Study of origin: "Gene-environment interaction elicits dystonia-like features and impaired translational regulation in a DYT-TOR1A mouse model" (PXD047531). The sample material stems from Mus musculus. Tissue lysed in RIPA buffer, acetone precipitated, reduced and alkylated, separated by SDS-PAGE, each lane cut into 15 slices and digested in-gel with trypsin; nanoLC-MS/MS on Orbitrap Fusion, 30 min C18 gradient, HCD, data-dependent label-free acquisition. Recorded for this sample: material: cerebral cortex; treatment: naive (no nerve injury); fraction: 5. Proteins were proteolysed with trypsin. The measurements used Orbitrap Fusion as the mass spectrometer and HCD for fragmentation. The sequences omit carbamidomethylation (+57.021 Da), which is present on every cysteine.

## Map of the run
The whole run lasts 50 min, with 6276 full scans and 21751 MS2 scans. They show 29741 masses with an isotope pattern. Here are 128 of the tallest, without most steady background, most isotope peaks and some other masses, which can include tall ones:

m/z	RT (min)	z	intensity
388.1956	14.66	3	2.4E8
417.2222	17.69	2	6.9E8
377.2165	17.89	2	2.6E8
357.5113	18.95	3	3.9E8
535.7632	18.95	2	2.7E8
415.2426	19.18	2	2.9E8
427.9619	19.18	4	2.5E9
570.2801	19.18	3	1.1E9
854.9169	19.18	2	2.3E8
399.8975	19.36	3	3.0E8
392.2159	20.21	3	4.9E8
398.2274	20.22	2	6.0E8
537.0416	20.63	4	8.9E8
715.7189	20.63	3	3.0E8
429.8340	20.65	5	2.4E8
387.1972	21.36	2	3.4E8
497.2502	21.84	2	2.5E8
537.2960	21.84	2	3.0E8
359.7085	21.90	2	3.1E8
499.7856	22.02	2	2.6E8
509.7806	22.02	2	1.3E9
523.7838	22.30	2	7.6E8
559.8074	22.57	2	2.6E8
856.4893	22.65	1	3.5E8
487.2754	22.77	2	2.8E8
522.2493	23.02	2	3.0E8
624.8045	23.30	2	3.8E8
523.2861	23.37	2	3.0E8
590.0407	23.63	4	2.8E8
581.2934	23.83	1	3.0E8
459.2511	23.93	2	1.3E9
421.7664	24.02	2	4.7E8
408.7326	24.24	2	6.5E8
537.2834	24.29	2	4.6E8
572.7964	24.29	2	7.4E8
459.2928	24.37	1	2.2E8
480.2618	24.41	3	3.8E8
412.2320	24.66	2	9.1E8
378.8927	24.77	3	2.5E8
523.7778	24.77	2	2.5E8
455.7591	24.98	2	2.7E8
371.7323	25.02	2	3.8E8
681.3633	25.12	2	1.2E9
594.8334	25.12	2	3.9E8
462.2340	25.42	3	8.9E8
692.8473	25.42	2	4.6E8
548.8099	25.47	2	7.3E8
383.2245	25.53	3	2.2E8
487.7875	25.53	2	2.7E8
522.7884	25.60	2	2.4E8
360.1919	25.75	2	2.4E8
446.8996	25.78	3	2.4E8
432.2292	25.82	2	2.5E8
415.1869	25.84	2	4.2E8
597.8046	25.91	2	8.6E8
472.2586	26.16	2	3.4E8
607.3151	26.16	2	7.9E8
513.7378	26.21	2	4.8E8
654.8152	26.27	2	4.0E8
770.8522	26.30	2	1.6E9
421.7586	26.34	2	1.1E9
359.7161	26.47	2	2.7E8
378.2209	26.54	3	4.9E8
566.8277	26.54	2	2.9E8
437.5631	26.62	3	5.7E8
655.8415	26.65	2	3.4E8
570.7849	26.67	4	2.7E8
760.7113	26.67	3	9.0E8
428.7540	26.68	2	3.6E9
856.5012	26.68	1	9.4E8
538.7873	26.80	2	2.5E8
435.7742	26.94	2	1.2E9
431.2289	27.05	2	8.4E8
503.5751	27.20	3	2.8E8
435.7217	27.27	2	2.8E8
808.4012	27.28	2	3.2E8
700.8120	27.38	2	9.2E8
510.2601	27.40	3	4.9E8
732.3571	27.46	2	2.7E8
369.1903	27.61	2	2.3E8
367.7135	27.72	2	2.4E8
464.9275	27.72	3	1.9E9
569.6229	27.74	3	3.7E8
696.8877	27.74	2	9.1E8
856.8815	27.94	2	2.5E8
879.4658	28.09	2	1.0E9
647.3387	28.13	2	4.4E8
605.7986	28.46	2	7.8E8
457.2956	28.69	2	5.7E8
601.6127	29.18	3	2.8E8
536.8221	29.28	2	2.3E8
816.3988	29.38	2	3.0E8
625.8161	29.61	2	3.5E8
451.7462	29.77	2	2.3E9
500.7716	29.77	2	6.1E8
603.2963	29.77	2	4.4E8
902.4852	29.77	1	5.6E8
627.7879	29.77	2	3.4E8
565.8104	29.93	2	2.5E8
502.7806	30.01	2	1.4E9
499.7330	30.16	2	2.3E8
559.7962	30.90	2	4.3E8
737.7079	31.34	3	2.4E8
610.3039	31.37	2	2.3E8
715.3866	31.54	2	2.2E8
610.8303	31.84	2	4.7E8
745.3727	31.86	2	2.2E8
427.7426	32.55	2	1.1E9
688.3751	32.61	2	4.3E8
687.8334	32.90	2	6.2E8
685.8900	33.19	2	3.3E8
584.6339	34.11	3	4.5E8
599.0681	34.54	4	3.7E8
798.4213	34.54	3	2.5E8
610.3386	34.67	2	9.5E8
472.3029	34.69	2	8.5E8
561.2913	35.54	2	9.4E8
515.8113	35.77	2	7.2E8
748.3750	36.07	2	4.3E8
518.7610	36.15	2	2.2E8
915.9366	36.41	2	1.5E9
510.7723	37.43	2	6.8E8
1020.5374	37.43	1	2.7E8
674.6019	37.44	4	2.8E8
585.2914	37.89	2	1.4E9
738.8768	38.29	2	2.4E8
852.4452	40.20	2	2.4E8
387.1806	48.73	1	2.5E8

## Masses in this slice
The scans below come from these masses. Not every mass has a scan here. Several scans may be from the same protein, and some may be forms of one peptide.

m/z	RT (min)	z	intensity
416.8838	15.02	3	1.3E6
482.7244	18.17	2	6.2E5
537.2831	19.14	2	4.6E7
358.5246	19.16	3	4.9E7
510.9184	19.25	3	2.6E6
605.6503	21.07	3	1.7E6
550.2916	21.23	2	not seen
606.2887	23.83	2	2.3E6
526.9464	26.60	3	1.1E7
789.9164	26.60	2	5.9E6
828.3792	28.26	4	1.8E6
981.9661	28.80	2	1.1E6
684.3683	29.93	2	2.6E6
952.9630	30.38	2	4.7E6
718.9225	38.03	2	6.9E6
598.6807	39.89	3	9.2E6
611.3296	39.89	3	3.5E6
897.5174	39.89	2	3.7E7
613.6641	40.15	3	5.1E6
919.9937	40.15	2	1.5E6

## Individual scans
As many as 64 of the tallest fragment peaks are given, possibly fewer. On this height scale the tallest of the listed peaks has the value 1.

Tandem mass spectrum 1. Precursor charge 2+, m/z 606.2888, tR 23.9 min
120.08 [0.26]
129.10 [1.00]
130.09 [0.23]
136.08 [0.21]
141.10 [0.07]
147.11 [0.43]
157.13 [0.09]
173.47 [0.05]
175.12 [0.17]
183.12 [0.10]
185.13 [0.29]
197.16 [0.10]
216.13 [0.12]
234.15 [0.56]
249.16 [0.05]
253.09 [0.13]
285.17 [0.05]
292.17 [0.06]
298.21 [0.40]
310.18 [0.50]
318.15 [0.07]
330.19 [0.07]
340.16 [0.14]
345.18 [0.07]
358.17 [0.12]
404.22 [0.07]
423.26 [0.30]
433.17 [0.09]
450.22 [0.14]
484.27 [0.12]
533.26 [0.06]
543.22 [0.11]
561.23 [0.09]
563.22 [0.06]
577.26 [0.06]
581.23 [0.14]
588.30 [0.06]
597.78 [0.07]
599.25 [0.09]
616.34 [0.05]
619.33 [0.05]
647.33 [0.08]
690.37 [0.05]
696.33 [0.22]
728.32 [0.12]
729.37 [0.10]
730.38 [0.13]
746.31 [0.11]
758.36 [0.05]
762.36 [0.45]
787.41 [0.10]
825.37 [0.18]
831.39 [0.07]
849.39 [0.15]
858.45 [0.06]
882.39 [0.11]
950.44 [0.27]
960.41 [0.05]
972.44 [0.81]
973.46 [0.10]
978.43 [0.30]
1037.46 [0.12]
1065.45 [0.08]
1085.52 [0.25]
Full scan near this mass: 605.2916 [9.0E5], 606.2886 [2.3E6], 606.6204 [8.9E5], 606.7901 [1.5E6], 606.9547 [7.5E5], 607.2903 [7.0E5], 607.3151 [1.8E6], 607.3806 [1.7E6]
Candidate sequences:
1) [+26.0157]-RFPGYDSESK (prob. 0.85)
Source protein: Large ribosomal subunit protein uL18 (Rpl5, P47962)
Fragment matches: 120.08: immonium F | 129.10: y1-H2O | 130.09: y1-NH3 | 136.08: immonium Y | 147.11: y1 | 183.12: b1 | 216.13: y2-H2O | 234.15: y2 | 318.15: internal PGY | 330.19: b2 | 345.18: y3-H2O | 433.17: y8-NH3++ | 450.22: y4 | 484.27: b4 | 597.78: prec-NH3++ | 619.33: a5 | 647.33: b5 | 728.32: y6 | 762.36: b6 | 831.39: b7-H2O | 849.39: b7 | 882.39: y8 | 950.44: a8 | 960.41: b8-H2O | 978.43: b8 | 1065.45: b9

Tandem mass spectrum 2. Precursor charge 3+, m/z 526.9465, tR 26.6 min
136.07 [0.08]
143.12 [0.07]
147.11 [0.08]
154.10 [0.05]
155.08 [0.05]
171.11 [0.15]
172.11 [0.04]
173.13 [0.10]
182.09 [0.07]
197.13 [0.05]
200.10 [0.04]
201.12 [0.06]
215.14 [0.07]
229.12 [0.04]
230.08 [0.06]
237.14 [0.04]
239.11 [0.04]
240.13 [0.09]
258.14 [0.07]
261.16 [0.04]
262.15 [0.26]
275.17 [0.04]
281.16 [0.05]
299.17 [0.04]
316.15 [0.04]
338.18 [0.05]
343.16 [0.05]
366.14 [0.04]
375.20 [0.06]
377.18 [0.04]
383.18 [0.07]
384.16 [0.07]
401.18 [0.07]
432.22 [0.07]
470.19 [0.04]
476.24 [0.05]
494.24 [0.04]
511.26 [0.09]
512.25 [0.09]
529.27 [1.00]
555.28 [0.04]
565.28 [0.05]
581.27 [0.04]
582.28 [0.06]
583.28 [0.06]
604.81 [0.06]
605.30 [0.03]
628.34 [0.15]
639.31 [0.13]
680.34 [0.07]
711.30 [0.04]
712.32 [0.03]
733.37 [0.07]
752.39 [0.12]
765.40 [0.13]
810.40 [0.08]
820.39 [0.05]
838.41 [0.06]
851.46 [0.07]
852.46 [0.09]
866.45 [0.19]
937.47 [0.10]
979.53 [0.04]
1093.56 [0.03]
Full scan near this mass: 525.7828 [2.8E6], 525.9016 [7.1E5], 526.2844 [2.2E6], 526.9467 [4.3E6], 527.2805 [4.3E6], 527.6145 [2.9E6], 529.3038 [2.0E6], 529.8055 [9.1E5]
Candidate sequences:
1) IGSLDNITHVPGGGNK (prob. 0.99)
Source protein: Microtubule-associated protein tau (Mapt, P10637)
Fragment matches: 143.12: a2 | 147.11: y1 | 155.08: internal PG | 171.11: b2 | 173.13: internal SL-CO | 197.13: internal VP | 201.12: internal SL | 215.14: internal IT | 229.12: internal LD | 230.08: internal DN | 237.14: internal HV | 239.11: internal TH | 240.13: b3-H2O | 258.14: b3 | 261.16: y2 | 316.15: internal SLD | 343.16: internal LDN | 375.20: y4 | 432.22: y5 | 476.24: b9++ | 512.25: y6-NH3 | 529.27: y6 | 582.28: b6-H2O | 583.28: b6-NH3 | 604.81: y12++ | 628.34: y7 | 733.37: y15++ | 765.40: y8 | 866.45: y9 | 979.53: y10 | 1093.56: y11
Likely also present: QAVLYVDSR/2 at m/z 525.78, with 200.10: b2 | 262.15: y2 | 299.17: b3 | 377.18: y3 | 639.31: y5 | 752.39: y6 | 851.46: y7

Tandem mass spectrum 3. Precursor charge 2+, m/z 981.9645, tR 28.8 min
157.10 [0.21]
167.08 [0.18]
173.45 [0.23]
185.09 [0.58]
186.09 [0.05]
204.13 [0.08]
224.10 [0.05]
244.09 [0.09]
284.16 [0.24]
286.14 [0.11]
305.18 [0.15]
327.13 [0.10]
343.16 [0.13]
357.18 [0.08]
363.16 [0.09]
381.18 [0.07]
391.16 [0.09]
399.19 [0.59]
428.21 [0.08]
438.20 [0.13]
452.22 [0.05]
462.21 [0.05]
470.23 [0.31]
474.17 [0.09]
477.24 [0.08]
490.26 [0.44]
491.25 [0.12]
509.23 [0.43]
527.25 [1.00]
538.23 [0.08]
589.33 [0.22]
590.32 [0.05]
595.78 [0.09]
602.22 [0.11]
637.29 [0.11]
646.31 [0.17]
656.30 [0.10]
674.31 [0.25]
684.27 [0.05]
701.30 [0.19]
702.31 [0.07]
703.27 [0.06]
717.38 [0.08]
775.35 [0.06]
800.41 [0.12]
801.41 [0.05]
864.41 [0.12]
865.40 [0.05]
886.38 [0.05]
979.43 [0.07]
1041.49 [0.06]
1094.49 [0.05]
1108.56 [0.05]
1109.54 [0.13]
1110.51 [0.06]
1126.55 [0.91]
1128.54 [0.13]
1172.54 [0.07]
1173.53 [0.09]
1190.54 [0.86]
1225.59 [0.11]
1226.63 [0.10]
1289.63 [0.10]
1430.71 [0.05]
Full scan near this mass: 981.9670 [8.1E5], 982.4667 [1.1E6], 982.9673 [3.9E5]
Candidate sequences:
1) [+42.0106]-AAVDAGFVPNDM[+15.9949]QVGQTGK (prob. 0.90)
Source protein: Electron transfer flavoprotein subunit alpha, mitochondrial (Etfa, Q99LC5)
Fragment matches: 157.10: a2 | 167.08: b2-H2O | 185.09: b2 | 204.13: y2 | 244.09: internal DAG | 284.16: b3 | 286.14: internal AVD | 305.18: y3 | 343.16: internal VDAG | 357.18: internal AVDA | 381.18: b4-H2O | 399.19: b4 | 452.22: b5-H2O | 470.23: b5 | 474.17: internal PNDM[+15.9949] | 490.26: y5 | 509.23: b6-H2O | 527.25: b6 | 589.33: y6 | 595.78: y11++ | 602.22: internal PNDM[+15.9949]Q | 646.31: a7 | 656.30: b7-H2O | 674.31: b7 | 717.38: y7 | 864.41: y8 | 1126.55: y11-CH4SO | 1172.54: y11-H2O | 1173.53: y11-NH3 | 1190.54: y11 | 1289.63: y12

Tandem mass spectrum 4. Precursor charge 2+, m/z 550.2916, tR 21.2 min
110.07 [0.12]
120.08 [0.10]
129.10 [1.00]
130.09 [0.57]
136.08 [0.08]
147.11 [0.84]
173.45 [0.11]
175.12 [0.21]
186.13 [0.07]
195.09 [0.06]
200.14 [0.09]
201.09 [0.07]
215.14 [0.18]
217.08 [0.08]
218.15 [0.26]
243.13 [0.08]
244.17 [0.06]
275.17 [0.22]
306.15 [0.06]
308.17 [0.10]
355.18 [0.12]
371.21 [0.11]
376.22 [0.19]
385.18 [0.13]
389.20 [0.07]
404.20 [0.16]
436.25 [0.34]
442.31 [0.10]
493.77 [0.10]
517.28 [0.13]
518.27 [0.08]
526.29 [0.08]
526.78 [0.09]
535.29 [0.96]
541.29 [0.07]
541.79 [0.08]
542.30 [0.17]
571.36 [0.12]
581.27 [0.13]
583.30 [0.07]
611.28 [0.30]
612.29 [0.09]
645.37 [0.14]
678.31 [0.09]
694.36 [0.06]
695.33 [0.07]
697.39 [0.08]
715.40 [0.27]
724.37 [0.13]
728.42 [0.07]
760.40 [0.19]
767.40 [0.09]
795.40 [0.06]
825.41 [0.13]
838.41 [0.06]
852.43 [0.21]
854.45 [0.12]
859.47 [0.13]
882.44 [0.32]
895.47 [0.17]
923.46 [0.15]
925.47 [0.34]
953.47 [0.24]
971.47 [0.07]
Candidate sequences:
1) [+26.0157]-SDRPELTGAK (prob. 0.90)
Source protein: Electron transfer flavoprotein subunit alpha, mitochondrial (Etfa, Q99LC5)
Fragment matches: 129.10: y1-H2O | 130.09: y1-NH3 | 147.11: y1 | 200.14: y2-H2O | 201.09: a2 | 218.15: y2 | 275.17: y3 | 306.15: b5++ | 376.22: y4 | 385.18: b3 | 404.20: b7-H2O++ | 436.25: y8++ | 493.77: y9++ | 611.28: b5 | 697.39: y7-H2O | 715.40: y7 | 724.37: b6 | 825.41: b7 | 882.44: b8 | 925.47: a9 | 953.47: b9

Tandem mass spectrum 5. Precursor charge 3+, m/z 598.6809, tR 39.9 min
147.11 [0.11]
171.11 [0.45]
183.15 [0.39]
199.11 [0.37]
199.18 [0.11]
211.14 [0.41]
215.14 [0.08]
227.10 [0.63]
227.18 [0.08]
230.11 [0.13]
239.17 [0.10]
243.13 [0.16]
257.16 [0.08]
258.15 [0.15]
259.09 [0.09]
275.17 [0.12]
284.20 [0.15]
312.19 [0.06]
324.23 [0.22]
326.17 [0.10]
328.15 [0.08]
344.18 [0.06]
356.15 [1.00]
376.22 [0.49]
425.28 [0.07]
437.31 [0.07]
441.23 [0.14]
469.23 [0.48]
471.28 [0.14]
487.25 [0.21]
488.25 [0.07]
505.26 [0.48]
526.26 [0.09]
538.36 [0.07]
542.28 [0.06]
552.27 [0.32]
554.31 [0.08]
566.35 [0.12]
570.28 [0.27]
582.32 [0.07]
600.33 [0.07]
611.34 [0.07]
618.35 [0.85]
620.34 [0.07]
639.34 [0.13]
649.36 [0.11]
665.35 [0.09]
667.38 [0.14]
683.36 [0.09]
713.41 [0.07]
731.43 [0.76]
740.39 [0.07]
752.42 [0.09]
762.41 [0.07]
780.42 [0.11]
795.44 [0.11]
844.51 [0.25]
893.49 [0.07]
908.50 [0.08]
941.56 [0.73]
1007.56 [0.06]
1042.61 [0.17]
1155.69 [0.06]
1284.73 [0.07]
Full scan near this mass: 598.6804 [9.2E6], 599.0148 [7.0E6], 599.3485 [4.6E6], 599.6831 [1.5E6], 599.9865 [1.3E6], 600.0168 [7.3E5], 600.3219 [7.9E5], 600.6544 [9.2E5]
Candidate sequences:
1) GLLPEELTPLILETQK (prob. 0.99)
Source protein: Electron transfer flavoprotein subunit alpha, mitochondrial (Etfa, Q99LC5)
Fragment matches: 147.11: y1 | 171.11: b2 | 183.15: internal LP-CO | 199.11: internal TP | 199.18: internal LL-CO | 211.14: internal LP | 215.14: internal LT | 227.10: internal PE | 227.18: internal LL | 230.11: internal TQ | 243.13: internal EL | 257.16: y2-H2O | 258.15: y2-NH3 | 259.09: internal EE | 275.17: y2 | 284.20: b3 | 312.19: internal LTP | 324.23: internal LLP | 326.17: internal ELT-H2O | 344.18: internal ELT | 356.15: internal PEE | 376.22: y3 | 425.28: internal LTPL | 437.31: internal PLIL | 441.23: internal ELTP | 469.23: internal LPEE | 471.28: y8++ | 487.25: y4-H2O | 505.26: y4 | 566.35: internal PLILE | 570.28: internal PEELT | 600.33: y5-H2O | 611.34: a6 | 618.35: y5 | 639.34: b6 | 713.41: y6-H2O | 731.43: y6 | 752.42: b7 | 844.51: y7 | 941.56: y8 | 1042.61: y9 | 1155.69: y10 | 1284.73: y11

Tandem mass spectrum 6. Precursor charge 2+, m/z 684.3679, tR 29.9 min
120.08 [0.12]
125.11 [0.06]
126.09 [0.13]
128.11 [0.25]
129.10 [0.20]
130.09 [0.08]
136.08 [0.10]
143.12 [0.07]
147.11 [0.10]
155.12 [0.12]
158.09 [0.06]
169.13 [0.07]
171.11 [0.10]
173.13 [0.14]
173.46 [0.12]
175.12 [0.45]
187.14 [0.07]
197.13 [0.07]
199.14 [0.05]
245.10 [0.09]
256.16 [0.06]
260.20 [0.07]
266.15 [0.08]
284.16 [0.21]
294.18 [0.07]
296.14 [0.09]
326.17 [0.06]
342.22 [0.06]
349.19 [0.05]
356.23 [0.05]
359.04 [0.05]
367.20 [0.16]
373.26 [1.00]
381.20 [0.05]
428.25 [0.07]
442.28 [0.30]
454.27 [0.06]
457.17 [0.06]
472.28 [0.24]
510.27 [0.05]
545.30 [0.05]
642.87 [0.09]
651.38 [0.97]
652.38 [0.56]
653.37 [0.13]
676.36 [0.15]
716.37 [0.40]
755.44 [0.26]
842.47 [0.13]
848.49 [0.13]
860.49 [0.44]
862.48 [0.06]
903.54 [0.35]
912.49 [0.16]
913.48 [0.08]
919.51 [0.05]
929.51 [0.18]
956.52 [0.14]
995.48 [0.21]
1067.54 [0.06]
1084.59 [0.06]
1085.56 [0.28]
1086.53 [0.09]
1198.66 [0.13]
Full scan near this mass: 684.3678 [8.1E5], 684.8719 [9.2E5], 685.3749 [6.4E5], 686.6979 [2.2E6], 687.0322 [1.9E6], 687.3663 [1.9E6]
Candidate sequences:
1) [+42.0106]-LQTAPVPM[+15.9949]PDLK (prob. 0.85)
Source protein: Microtubule-associated protein tau (Mapt, P10637)
Fragment matches: 128.11: a1 | 129.10: y1-H2O | 130.09: y1-NH3 | 147.11: y1 | 256.16: a2 | 260.20: y2 | 266.15: b2-H2O | 284.16: b2 | 326.17: internal PDL | 367.20: b3-H2O | 454.27: y4-H2O | 457.17: internal PM[+15.9949]PD | 472.28: y4 | 652.38: b6 | 716.37: y6 | 848.49: y8-CH4SO | 912.49: y8 | 929.51: b9-CH4SO | 1067.54: y10-NH3 | 1084.59: y10

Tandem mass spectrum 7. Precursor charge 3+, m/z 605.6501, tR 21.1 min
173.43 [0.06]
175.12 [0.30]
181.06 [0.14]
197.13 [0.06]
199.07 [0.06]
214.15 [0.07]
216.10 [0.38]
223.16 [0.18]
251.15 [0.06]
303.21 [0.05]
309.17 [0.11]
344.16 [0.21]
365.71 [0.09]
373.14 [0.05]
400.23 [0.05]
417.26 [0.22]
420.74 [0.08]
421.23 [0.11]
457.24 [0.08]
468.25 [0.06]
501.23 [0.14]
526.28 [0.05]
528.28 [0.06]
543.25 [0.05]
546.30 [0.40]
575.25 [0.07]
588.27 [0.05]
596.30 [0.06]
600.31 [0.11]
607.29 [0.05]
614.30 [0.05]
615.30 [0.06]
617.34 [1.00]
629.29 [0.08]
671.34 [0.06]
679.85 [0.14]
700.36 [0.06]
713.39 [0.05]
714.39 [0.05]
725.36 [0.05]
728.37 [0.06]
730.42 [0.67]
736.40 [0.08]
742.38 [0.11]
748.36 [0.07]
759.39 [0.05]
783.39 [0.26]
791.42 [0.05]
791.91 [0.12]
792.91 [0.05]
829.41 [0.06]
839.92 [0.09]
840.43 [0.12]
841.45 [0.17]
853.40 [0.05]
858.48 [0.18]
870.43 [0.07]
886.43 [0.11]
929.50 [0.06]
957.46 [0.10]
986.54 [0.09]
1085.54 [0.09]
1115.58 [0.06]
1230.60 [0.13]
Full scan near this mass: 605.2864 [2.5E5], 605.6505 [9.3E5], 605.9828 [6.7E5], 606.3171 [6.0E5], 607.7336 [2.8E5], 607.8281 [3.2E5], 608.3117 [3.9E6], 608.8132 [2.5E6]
Candidate sequences:
1) SQQLKDEGAQLAENKR (prob. 0.99)
Source protein: Tetratricopeptide repeat protein 33 (Ttc33, Q9D6K7)
Fragment matches: 175.12: y1 | 199.07: b2-NH3 | 216.10: b2 | 303.21: y2 | 309.17: y5++ | 344.16: b3 | 365.71: y6++ | 400.23: y3-NH3 | 417.26: y3 | 420.74: y7-H2O++ | 421.23: y7-NH3++ | 457.24: b4 | 528.28: y4-H2O | 543.25: b10++ | 546.30: y4 | 600.31: y5-NH3 | 607.29: y11-NH3++ | 617.34: y5 | 671.34: y12-NH3++ | 679.85: y12++ | 700.36: b6 | 713.39: y6-NH3 | 730.42: y6 | 736.40: y13++ | 748.36: b14-NH3++ | 791.42: y14-H2O++ | 791.91: y14-NH3++ | 829.41: b7 | 841.45: y7-NH3 | 858.48: y7 | 886.43: b8 | 929.50: y8 | 957.46: b9 | 986.54: y9 | 1085.54: b10 | 1115.58: y10 | 1230.60: y11

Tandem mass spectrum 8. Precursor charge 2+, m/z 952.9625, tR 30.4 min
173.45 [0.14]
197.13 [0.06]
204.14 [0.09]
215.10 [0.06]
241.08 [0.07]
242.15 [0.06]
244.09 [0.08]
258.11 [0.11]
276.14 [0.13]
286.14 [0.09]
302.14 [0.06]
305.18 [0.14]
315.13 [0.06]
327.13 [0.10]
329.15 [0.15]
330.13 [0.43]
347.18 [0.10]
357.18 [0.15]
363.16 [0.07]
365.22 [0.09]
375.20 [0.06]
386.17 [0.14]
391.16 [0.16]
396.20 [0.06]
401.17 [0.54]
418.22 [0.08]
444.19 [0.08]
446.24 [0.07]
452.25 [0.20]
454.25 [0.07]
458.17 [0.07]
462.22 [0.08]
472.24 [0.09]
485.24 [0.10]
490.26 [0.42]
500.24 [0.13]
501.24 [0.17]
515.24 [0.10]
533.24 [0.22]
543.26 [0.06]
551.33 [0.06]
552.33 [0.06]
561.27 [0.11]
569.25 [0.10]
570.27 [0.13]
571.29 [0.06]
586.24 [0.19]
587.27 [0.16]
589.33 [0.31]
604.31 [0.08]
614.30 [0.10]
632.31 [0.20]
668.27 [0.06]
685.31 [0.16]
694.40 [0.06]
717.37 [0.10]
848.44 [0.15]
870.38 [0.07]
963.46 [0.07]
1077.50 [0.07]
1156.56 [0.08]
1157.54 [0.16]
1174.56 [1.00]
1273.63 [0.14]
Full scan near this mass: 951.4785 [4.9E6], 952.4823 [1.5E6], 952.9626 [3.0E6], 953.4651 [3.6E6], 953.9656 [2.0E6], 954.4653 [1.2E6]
Against scan 3, this peptide measures about 58.00 Da lighter. The peaks in common include that scan's y2, y3, y5, y6 and y7.
Candidate sequences:
1) AAVDAGFVPNDMQVGQTGK (prob. 0.99)
Source protein: Electron transfer flavoprotein subunit alpha, mitochondrial (Etfa, Q99LC5)
Fragment matches: 204.14: y2 | 242.15: b3 | 244.09: internal DAG | 276.14: internal AGF | 286.14: internal AVD | 305.18: y3 | 327.13: internal PND | 357.18: b4 | 391.16: internal DAGF | 458.17: internal PNDM | 485.24: b6 | 490.26: y5 | 586.24: internal PNDMQ | 589.33: y6 | 604.31: a7 | 614.30: b7-H2O | 632.31: b7 | 717.37: y7 | 848.44: y8 | 963.46: y9 | 1077.50: y10 | 1156.56: y11-H2O | 1157.54: y11-NH3 | 1174.56: y11 | 1273.63: y12

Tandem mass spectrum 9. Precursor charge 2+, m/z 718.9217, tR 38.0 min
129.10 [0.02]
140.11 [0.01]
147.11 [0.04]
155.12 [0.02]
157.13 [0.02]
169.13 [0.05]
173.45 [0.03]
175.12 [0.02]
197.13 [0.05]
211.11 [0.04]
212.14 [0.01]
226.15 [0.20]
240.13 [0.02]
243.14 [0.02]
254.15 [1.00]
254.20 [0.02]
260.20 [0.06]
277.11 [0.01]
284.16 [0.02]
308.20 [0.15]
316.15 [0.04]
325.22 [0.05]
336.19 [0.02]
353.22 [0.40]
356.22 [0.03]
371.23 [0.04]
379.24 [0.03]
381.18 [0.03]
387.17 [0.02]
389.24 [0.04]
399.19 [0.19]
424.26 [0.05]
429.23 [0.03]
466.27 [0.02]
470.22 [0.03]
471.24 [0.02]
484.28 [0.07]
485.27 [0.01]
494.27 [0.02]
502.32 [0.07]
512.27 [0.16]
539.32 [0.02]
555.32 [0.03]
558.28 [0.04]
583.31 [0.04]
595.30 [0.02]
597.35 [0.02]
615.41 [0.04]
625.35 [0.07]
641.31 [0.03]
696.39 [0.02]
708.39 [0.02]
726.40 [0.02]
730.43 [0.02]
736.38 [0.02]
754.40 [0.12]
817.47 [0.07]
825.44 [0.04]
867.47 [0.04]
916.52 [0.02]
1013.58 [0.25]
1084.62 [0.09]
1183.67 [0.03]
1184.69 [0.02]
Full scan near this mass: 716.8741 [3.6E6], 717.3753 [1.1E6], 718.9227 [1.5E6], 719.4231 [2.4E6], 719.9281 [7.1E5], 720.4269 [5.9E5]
Candidate sequences:
1) [+26.0157]-LNVAPVSDIIEIK (prob. 0.90)
Source protein: Electron transfer flavoprotein subunit alpha, mitochondrial (Etfa, Q99LC5)
Fragment matches: 129.10: y1-H2O | 140.11: b1 | 147.11: y1 | 169.13: internal PV-CO | 197.13: internal PV | 226.15: a2 | 243.14: internal IE | 254.15: b2 | 260.20: y2 | 284.16: internal PVS | 325.22: a3 | 336.19: b3-NH3 | 353.22: b3 | 356.22: internal IIE | 371.23: y3-H2O | 389.24: y3 | 399.19: internal PVSD | 424.26: b4 | 429.23: internal SDII | 502.32: y4 | 512.27: internal PVSDI | 615.41: y5 | 625.35: internal PVSDII | 730.43: y6 | 817.47: y7 | 1013.58: y9 | 1084.62: y10

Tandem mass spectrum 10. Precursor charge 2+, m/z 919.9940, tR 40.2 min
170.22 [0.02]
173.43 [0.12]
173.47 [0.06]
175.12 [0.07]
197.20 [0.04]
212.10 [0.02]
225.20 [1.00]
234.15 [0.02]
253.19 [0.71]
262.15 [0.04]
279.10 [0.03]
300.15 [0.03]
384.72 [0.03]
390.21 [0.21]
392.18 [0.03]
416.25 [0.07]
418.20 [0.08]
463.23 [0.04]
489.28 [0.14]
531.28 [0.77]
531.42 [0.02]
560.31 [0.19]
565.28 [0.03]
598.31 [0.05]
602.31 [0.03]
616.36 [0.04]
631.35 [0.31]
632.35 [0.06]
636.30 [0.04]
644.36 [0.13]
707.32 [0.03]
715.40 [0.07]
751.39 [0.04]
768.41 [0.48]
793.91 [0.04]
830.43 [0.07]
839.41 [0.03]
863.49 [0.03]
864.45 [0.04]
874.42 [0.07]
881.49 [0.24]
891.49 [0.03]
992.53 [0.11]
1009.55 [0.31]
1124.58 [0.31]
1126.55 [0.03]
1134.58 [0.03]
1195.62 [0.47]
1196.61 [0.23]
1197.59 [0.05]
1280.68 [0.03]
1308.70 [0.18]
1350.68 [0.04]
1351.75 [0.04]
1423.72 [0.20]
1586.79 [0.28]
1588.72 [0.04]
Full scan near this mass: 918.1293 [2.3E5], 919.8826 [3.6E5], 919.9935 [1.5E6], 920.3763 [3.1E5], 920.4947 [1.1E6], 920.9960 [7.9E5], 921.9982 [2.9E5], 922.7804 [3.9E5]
Candidate sequences:
1) [+26.0157]-LLYDLADQLHAAVGASR (prob. 0.90)
Source protein: Electron transfer flavoprotein subunit alpha, mitochondrial (Etfa, Q99LC5)
Fragment matches: 175.12: y1 | 225.20: a2 | 253.19: b2 | 279.10: internal YD | 390.21: y4 | 392.18: internal LYD | 416.25: b3 | 489.28: y5 | 531.28: b4 | 560.31: y6 | 598.31: y12++ | 631.35: y7 | 644.36: b5 | 715.40: b6 | 751.39: y8-NH3 | 768.41: y8 | 793.91: y15++ | 830.43: b7 | 863.49: y9-H2O | 881.49: y9 | 992.53: y10-NH3 | 1009.55: y10 | 1124.58: y11 | 1195.62: y12 | 1308.70: y13 | 1423.72: y14 | 1586.79: y15

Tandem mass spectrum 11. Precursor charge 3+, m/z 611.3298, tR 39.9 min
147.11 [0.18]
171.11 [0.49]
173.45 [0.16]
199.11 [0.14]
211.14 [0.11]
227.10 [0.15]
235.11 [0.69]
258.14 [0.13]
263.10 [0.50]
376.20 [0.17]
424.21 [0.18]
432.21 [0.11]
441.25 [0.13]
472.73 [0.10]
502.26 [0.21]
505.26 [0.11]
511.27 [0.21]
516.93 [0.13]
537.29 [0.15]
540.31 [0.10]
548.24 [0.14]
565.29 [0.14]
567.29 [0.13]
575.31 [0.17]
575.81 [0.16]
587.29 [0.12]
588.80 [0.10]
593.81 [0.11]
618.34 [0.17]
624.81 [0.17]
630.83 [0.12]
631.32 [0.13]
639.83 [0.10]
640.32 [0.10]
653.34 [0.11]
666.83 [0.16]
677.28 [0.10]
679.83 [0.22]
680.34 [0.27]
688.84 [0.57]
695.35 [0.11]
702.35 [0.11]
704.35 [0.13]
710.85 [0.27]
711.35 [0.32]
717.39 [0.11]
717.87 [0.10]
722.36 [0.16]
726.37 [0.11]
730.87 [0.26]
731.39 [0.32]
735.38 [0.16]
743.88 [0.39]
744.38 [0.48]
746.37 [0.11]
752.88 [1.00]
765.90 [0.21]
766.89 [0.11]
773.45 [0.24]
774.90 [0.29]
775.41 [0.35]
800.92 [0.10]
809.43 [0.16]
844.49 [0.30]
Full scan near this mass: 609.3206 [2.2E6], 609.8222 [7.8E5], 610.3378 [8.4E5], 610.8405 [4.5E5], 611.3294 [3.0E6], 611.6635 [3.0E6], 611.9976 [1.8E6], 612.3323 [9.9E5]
Candidate sequences:
1) GLLPEELTPLILETQK, carrying a calcium ion in place of two protons (+37.947 Da) at an undetermined site (prob. 0.40)
Source protein: Electron transfer flavoprotein subunit alpha, mitochondrial (Etfa, Q99LC5), if the peptide is right
Fragment matches: 147.11: y1 | 171.11: b2 | 258.14: y2-NH3 | 505.26: y4 | 516.93: y13+++ | 618.34: y5 | 653.34: y11-NH3++ | 677.28: b6 | 717.87: y12-NH3++ | 726.37: y12++ | 765.90: y13-H2O++ | 774.90: y13++

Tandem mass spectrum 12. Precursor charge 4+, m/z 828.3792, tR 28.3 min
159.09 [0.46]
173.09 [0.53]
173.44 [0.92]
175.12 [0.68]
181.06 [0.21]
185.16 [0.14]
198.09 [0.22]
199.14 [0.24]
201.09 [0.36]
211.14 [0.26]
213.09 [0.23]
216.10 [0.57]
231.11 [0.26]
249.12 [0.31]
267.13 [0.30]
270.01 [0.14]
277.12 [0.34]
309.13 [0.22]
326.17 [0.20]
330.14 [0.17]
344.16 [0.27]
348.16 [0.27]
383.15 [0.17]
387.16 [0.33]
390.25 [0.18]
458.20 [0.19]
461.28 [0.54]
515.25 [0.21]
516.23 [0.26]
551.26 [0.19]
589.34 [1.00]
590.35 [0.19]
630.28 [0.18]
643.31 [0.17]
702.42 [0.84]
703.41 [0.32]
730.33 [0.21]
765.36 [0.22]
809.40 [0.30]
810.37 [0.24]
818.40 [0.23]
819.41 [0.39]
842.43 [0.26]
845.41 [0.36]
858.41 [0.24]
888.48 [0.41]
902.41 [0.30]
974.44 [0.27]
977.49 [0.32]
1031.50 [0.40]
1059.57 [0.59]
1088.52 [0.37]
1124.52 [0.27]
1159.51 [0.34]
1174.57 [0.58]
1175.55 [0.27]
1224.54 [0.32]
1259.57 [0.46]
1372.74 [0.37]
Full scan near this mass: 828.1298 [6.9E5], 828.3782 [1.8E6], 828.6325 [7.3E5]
Candidate sequences:
1) ATSQQFEAEAADEKDAAENEDGNWLQASKR isolated at M+1 (prob. 0.90)
Source protein: Tetratricopeptide repeat protein 33 (Ttc33, Q9D6K7)
Fragment matches: 159.09: immonium W | 173.09: b2 | 175.12: y1 | 344.16: internal SQQ | 390.25: y3 | 461.28: y4 | 516.23: b5 | 589.34: y5 | 643.31: y11-H2O++ | 702.42: y6 | 765.36: y13-NH3++ | 809.40: y14++ | 810.37: y29++++ | 902.41: y16++ | 1059.57: y9 | 1088.52: y19++ | 1259.57: y23++

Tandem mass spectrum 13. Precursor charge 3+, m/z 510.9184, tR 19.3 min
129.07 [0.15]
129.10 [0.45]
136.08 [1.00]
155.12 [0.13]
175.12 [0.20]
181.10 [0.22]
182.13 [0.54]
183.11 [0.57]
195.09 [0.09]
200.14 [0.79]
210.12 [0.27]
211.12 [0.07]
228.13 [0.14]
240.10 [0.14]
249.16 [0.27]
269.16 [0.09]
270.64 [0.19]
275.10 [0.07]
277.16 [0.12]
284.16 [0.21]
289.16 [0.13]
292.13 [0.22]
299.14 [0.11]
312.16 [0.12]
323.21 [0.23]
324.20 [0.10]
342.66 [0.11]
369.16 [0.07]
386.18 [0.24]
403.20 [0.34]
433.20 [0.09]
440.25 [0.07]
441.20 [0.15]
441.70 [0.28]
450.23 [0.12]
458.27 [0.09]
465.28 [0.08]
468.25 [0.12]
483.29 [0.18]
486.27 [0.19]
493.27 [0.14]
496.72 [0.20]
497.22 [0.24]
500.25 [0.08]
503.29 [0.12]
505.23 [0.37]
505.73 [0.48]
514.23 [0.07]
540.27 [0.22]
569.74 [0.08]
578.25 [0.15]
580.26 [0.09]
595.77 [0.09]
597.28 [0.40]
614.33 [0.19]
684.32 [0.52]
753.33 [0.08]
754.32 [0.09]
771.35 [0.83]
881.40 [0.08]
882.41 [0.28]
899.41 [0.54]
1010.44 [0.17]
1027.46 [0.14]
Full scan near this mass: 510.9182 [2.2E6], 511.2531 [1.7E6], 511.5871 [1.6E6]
Candidate sequences:
1) QVLYQQSSGHNNR (prob. 0.99)
Source protein: Mammalian ependymin-related protein 1 (Epdr1, Q99M71)
Fragment matches: 136.08: immonium Y | 175.12: y1 | 195.09: internal GH | 200.14: a2 | 210.12: b2-H2O | 228.13: b2 | 249.16: internal LY-CO | 270.64: y4++ | 277.16: internal LY | 289.16: y2 | 292.13: internal YQ | 299.14: y5++ | 323.21: b3-H2O | 342.66: y6++ | 386.18: y7++ | 403.20: y3 | 441.20: y8-H2O++ | 441.70: y8-NH3++ | 486.27: b4-H2O | 505.73: y9-NH3++ | 514.23: y9++ | 540.27: y4 | 580.26: y5-NH3 | 595.77: y10++ | 597.28: y5 | 614.33: b5-H2O | 684.32: y6 | 753.33: y7-H2O | 754.32: y7-NH3 | 771.35: y7 | 881.40: y8-H2O | 899.41: y8 | 1010.44: y9-NH3 | 1027.46: y9

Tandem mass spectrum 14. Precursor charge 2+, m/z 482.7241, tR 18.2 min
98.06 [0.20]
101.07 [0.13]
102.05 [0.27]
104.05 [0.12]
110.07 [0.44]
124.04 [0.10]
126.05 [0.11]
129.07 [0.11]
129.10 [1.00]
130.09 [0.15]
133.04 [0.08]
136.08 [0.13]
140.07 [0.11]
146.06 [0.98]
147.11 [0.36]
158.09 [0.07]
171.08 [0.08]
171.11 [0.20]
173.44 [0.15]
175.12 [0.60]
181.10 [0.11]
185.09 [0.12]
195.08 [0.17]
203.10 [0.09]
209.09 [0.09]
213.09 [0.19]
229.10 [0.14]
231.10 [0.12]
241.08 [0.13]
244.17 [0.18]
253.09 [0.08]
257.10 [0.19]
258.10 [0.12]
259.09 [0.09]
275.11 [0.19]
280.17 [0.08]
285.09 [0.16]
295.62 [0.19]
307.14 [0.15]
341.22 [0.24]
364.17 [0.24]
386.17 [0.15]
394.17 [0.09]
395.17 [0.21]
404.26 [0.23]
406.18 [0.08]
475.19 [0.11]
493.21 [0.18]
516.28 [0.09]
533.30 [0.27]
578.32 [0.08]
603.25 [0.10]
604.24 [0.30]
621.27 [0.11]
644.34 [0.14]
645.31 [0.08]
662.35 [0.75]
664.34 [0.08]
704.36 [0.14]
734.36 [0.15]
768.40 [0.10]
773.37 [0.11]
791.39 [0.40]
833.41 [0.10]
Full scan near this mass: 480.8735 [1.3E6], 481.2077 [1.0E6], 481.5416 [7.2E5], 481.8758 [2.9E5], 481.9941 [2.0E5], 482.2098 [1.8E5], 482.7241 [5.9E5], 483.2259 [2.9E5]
Candidate sequences:
1) ETLQEGCK (prob. 0.99)
Source protein: Tetratricopeptide repeat protein 33 (Ttc33, Q9D6K7)
Fragment matches: 101.07: immonium Q | 102.05: a1 | 129.10: y1-H2O | 130.09: y1-NH3 | 133.04: immonium C(cam) | 147.11: y1 | 203.10: a2 | 213.09: b2-H2O | 231.10: b2 | 307.14: y2 | 364.17: y3 | 475.19: y4-H2O | 493.21: y4 | 603.25: y5-H2O | 604.24: y5-NH3 | 621.27: y5 | 734.36: y6

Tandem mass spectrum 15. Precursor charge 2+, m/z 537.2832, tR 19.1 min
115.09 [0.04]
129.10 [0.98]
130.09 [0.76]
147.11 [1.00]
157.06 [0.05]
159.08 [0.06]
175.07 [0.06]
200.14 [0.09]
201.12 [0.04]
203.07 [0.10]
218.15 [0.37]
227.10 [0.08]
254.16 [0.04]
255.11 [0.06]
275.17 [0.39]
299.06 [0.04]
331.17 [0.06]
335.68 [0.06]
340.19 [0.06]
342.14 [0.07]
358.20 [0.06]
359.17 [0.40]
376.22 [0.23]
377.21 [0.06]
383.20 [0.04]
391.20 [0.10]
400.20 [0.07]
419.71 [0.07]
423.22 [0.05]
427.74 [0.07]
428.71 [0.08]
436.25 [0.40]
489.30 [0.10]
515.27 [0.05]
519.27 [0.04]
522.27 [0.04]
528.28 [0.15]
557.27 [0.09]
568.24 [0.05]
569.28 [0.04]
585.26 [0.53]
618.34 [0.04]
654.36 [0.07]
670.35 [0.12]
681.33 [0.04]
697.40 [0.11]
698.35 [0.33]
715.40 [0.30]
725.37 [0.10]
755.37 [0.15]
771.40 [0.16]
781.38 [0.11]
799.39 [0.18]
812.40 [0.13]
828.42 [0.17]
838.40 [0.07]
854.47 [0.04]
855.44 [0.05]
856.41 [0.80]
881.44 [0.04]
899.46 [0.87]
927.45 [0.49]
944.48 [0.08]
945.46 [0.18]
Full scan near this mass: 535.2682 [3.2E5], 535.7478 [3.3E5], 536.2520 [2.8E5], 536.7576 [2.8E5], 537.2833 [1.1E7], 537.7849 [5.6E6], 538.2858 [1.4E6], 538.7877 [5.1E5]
Compared with scan 4, the neutral mass is about 26.02 Da lighter. The peaks in common include that scan's y1, y2, y3, y4, y7 and y8++. Shifted by that mass: that scan's b3 to 359.17, b5 to 585.26, b6 to 698.35, b7 to 799.39, b8 to 856.41.
Candidate sequences:
1) SDRPELTGAK (prob. 0.99)
Source protein: Electron transfer flavoprotein subunit alpha, mitochondrial (Etfa, Q99LC5)
Fragment matches: 129.10: y1-H2O | 130.09: y1-NH3 | 147.11: y1 | 159.08: internal TG | 175.07: a2 | 200.14: y2-H2O | 201.12: y2-NH3 | 203.07: b2 | 218.15: y2 | 227.10: internal PE | 275.17: y3 | 331.17: a3 | 340.19: internal PEL | 342.14: b3-NH3 | 358.20: y7++ | 359.17: b3 | 376.22: y4 | 383.20: internal RPE | 391.20: b7-H2O++ | 400.20: b7++ | 419.71: b8-H2O++ | 427.74: y8-NH3++ | 428.71: b8++ | 436.25: y8++ | 489.30: y5 | 528.28: prec-H2O++ | 557.27: a5 | 568.24: b5-NH3 | 585.26: b5 | 618.34: y6 | 670.35: a6 | 697.40: y7-H2O | 698.35: b6 | 715.40: y7 | 771.40: a7 | 781.38: b7-H2O | 799.39: b7 | 828.42: a8 | 838.40: b8-H2O | 854.47: y8-NH3 | 856.41: b8 | 899.46: a9 | 927.45: b9

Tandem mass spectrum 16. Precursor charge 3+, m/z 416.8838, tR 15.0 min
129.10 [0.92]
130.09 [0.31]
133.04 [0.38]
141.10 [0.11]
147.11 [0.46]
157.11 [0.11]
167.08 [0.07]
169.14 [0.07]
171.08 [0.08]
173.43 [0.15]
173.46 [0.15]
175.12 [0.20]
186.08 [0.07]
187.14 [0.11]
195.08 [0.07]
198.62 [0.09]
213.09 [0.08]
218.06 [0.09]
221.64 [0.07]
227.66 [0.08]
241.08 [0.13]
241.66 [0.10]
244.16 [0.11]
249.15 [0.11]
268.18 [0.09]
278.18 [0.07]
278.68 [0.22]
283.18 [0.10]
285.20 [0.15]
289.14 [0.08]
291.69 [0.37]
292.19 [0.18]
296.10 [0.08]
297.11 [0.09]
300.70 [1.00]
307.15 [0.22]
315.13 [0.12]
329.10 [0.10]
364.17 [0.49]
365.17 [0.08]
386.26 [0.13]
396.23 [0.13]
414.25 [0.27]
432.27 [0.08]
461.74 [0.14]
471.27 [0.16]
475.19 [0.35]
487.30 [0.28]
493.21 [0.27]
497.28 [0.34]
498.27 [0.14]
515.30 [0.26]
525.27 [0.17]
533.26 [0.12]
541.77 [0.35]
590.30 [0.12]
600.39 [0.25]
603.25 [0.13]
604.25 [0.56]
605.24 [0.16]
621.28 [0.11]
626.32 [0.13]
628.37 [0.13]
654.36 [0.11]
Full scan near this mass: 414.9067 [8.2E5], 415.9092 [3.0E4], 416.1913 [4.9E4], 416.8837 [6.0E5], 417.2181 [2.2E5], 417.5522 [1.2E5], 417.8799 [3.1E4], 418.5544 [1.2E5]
Compared with scan 14, this peptide measures about 284.20 Da heavier. Recurring here: that scan's y1, y2, y3, y4 and y5. Moved by the same mass: that scan's b2 to 515.30 (b4 here).
Candidate sequences:
1) RKETLQEGCK (prob. 0.99)
Source protein: Tetratricopeptide repeat protein 33 (Ttc33, Q9D6K7)
Fragment matches: 129.10: y1-H2O | 130.09: y1-NH3 | 133.04: immonium C(cam) | 147.11: y1 | 198.62: b3-H2O++ | 249.15: b4-H2O++ | 268.18: b2-NH3 | 285.20: b2 | 289.14: y2-H2O | 307.15: y2 | 315.13: internal QEG | 364.17: y3 | 386.26: a3 | 396.23: b3-H2O | 414.25: b3 | 475.19: y4-H2O | 487.30: a4 | 493.21: y4 | 497.28: b4-H2O | 498.27: b4-NH3 | 515.30: b4 | 600.39: a5 | 603.25: y5-H2O | 604.25: y5-NH3 | 621.28: y5 | 628.37: b5

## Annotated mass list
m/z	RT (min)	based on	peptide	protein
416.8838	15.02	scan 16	RKETLQEGCK	Ttc33
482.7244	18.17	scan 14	ETLQEGCK	Ttc33
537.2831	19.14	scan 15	SDRPELTGAK	Etfa
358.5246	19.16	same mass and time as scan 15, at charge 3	SDRPELTGAK	Etfa
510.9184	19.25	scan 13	QVLYQQSSGHNNR	Epdr1
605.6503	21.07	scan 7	SQQLKDEGAQLAENKR	Ttc33
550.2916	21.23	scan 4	[+26.0157]-SDRPELTGAK	Etfa
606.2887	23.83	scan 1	[+26.0157]-RFPGYDSESK	Rpl5
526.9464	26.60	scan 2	IGSLDNITHVPGGGNK	Mapt
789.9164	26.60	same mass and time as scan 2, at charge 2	IGSLDNITHVPGGGNK	Mapt
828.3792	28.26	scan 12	ATSQQFEAEAADEKDAAENEDGNWLQASKR isolated at M+1	Ttc33
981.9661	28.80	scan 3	[+42.0106]-AAVDAGFVPNDM[+15.9949]QVGQTGK	Etfa
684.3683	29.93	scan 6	[+42.0106]-LQTAPVPM[+15.9949]PDLK	Mapt
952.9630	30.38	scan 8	AAVDAGFVPNDMQVGQTGK	Etfa
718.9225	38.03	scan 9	[+26.0157]-LNVAPVSDIIEIK	Etfa
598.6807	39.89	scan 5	GLLPEELTPLILETQK	Etfa
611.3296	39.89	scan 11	GLLPEELTPLILETQK and a calcium ion in place of two protons (+37.947 Da), position not fixed by the fragments (only a guess)	Etfa, if the peptide is right
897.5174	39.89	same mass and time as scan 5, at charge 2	GLLPEELTPLILETQK	Etfa
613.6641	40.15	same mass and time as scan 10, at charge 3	[+26.0157]-LLYDLADQLHAAVGASR	Etfa
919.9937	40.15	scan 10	[+26.0157]-LLYDLADQLHAAVGASR	Etfa

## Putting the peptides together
- Scans 2 and 6: 2 peptides of Microtubule-associated protein tau (Mapt, P10637). These scans cover residues 535-546 and 646-661 of its 733 residues.
- Scans 3, 4, 5, 8, 9, 10 and 15: 5 peptides of Electron transfer flavoprotein subunit alpha, mitochondrial (Etfa, Q99LC5). These scans cover residues 86-101, 127-139, 207-216 and 233-268 of its 333 residues. Scan 11 may belong here too.
- Scans 7, 12, 14 and 16: 4 peptides of Tetratricopeptide repeat protein 33 (Ttc33, Q9D6K7). These scans cover residues 17-56 and 59-74 of its 262 residues.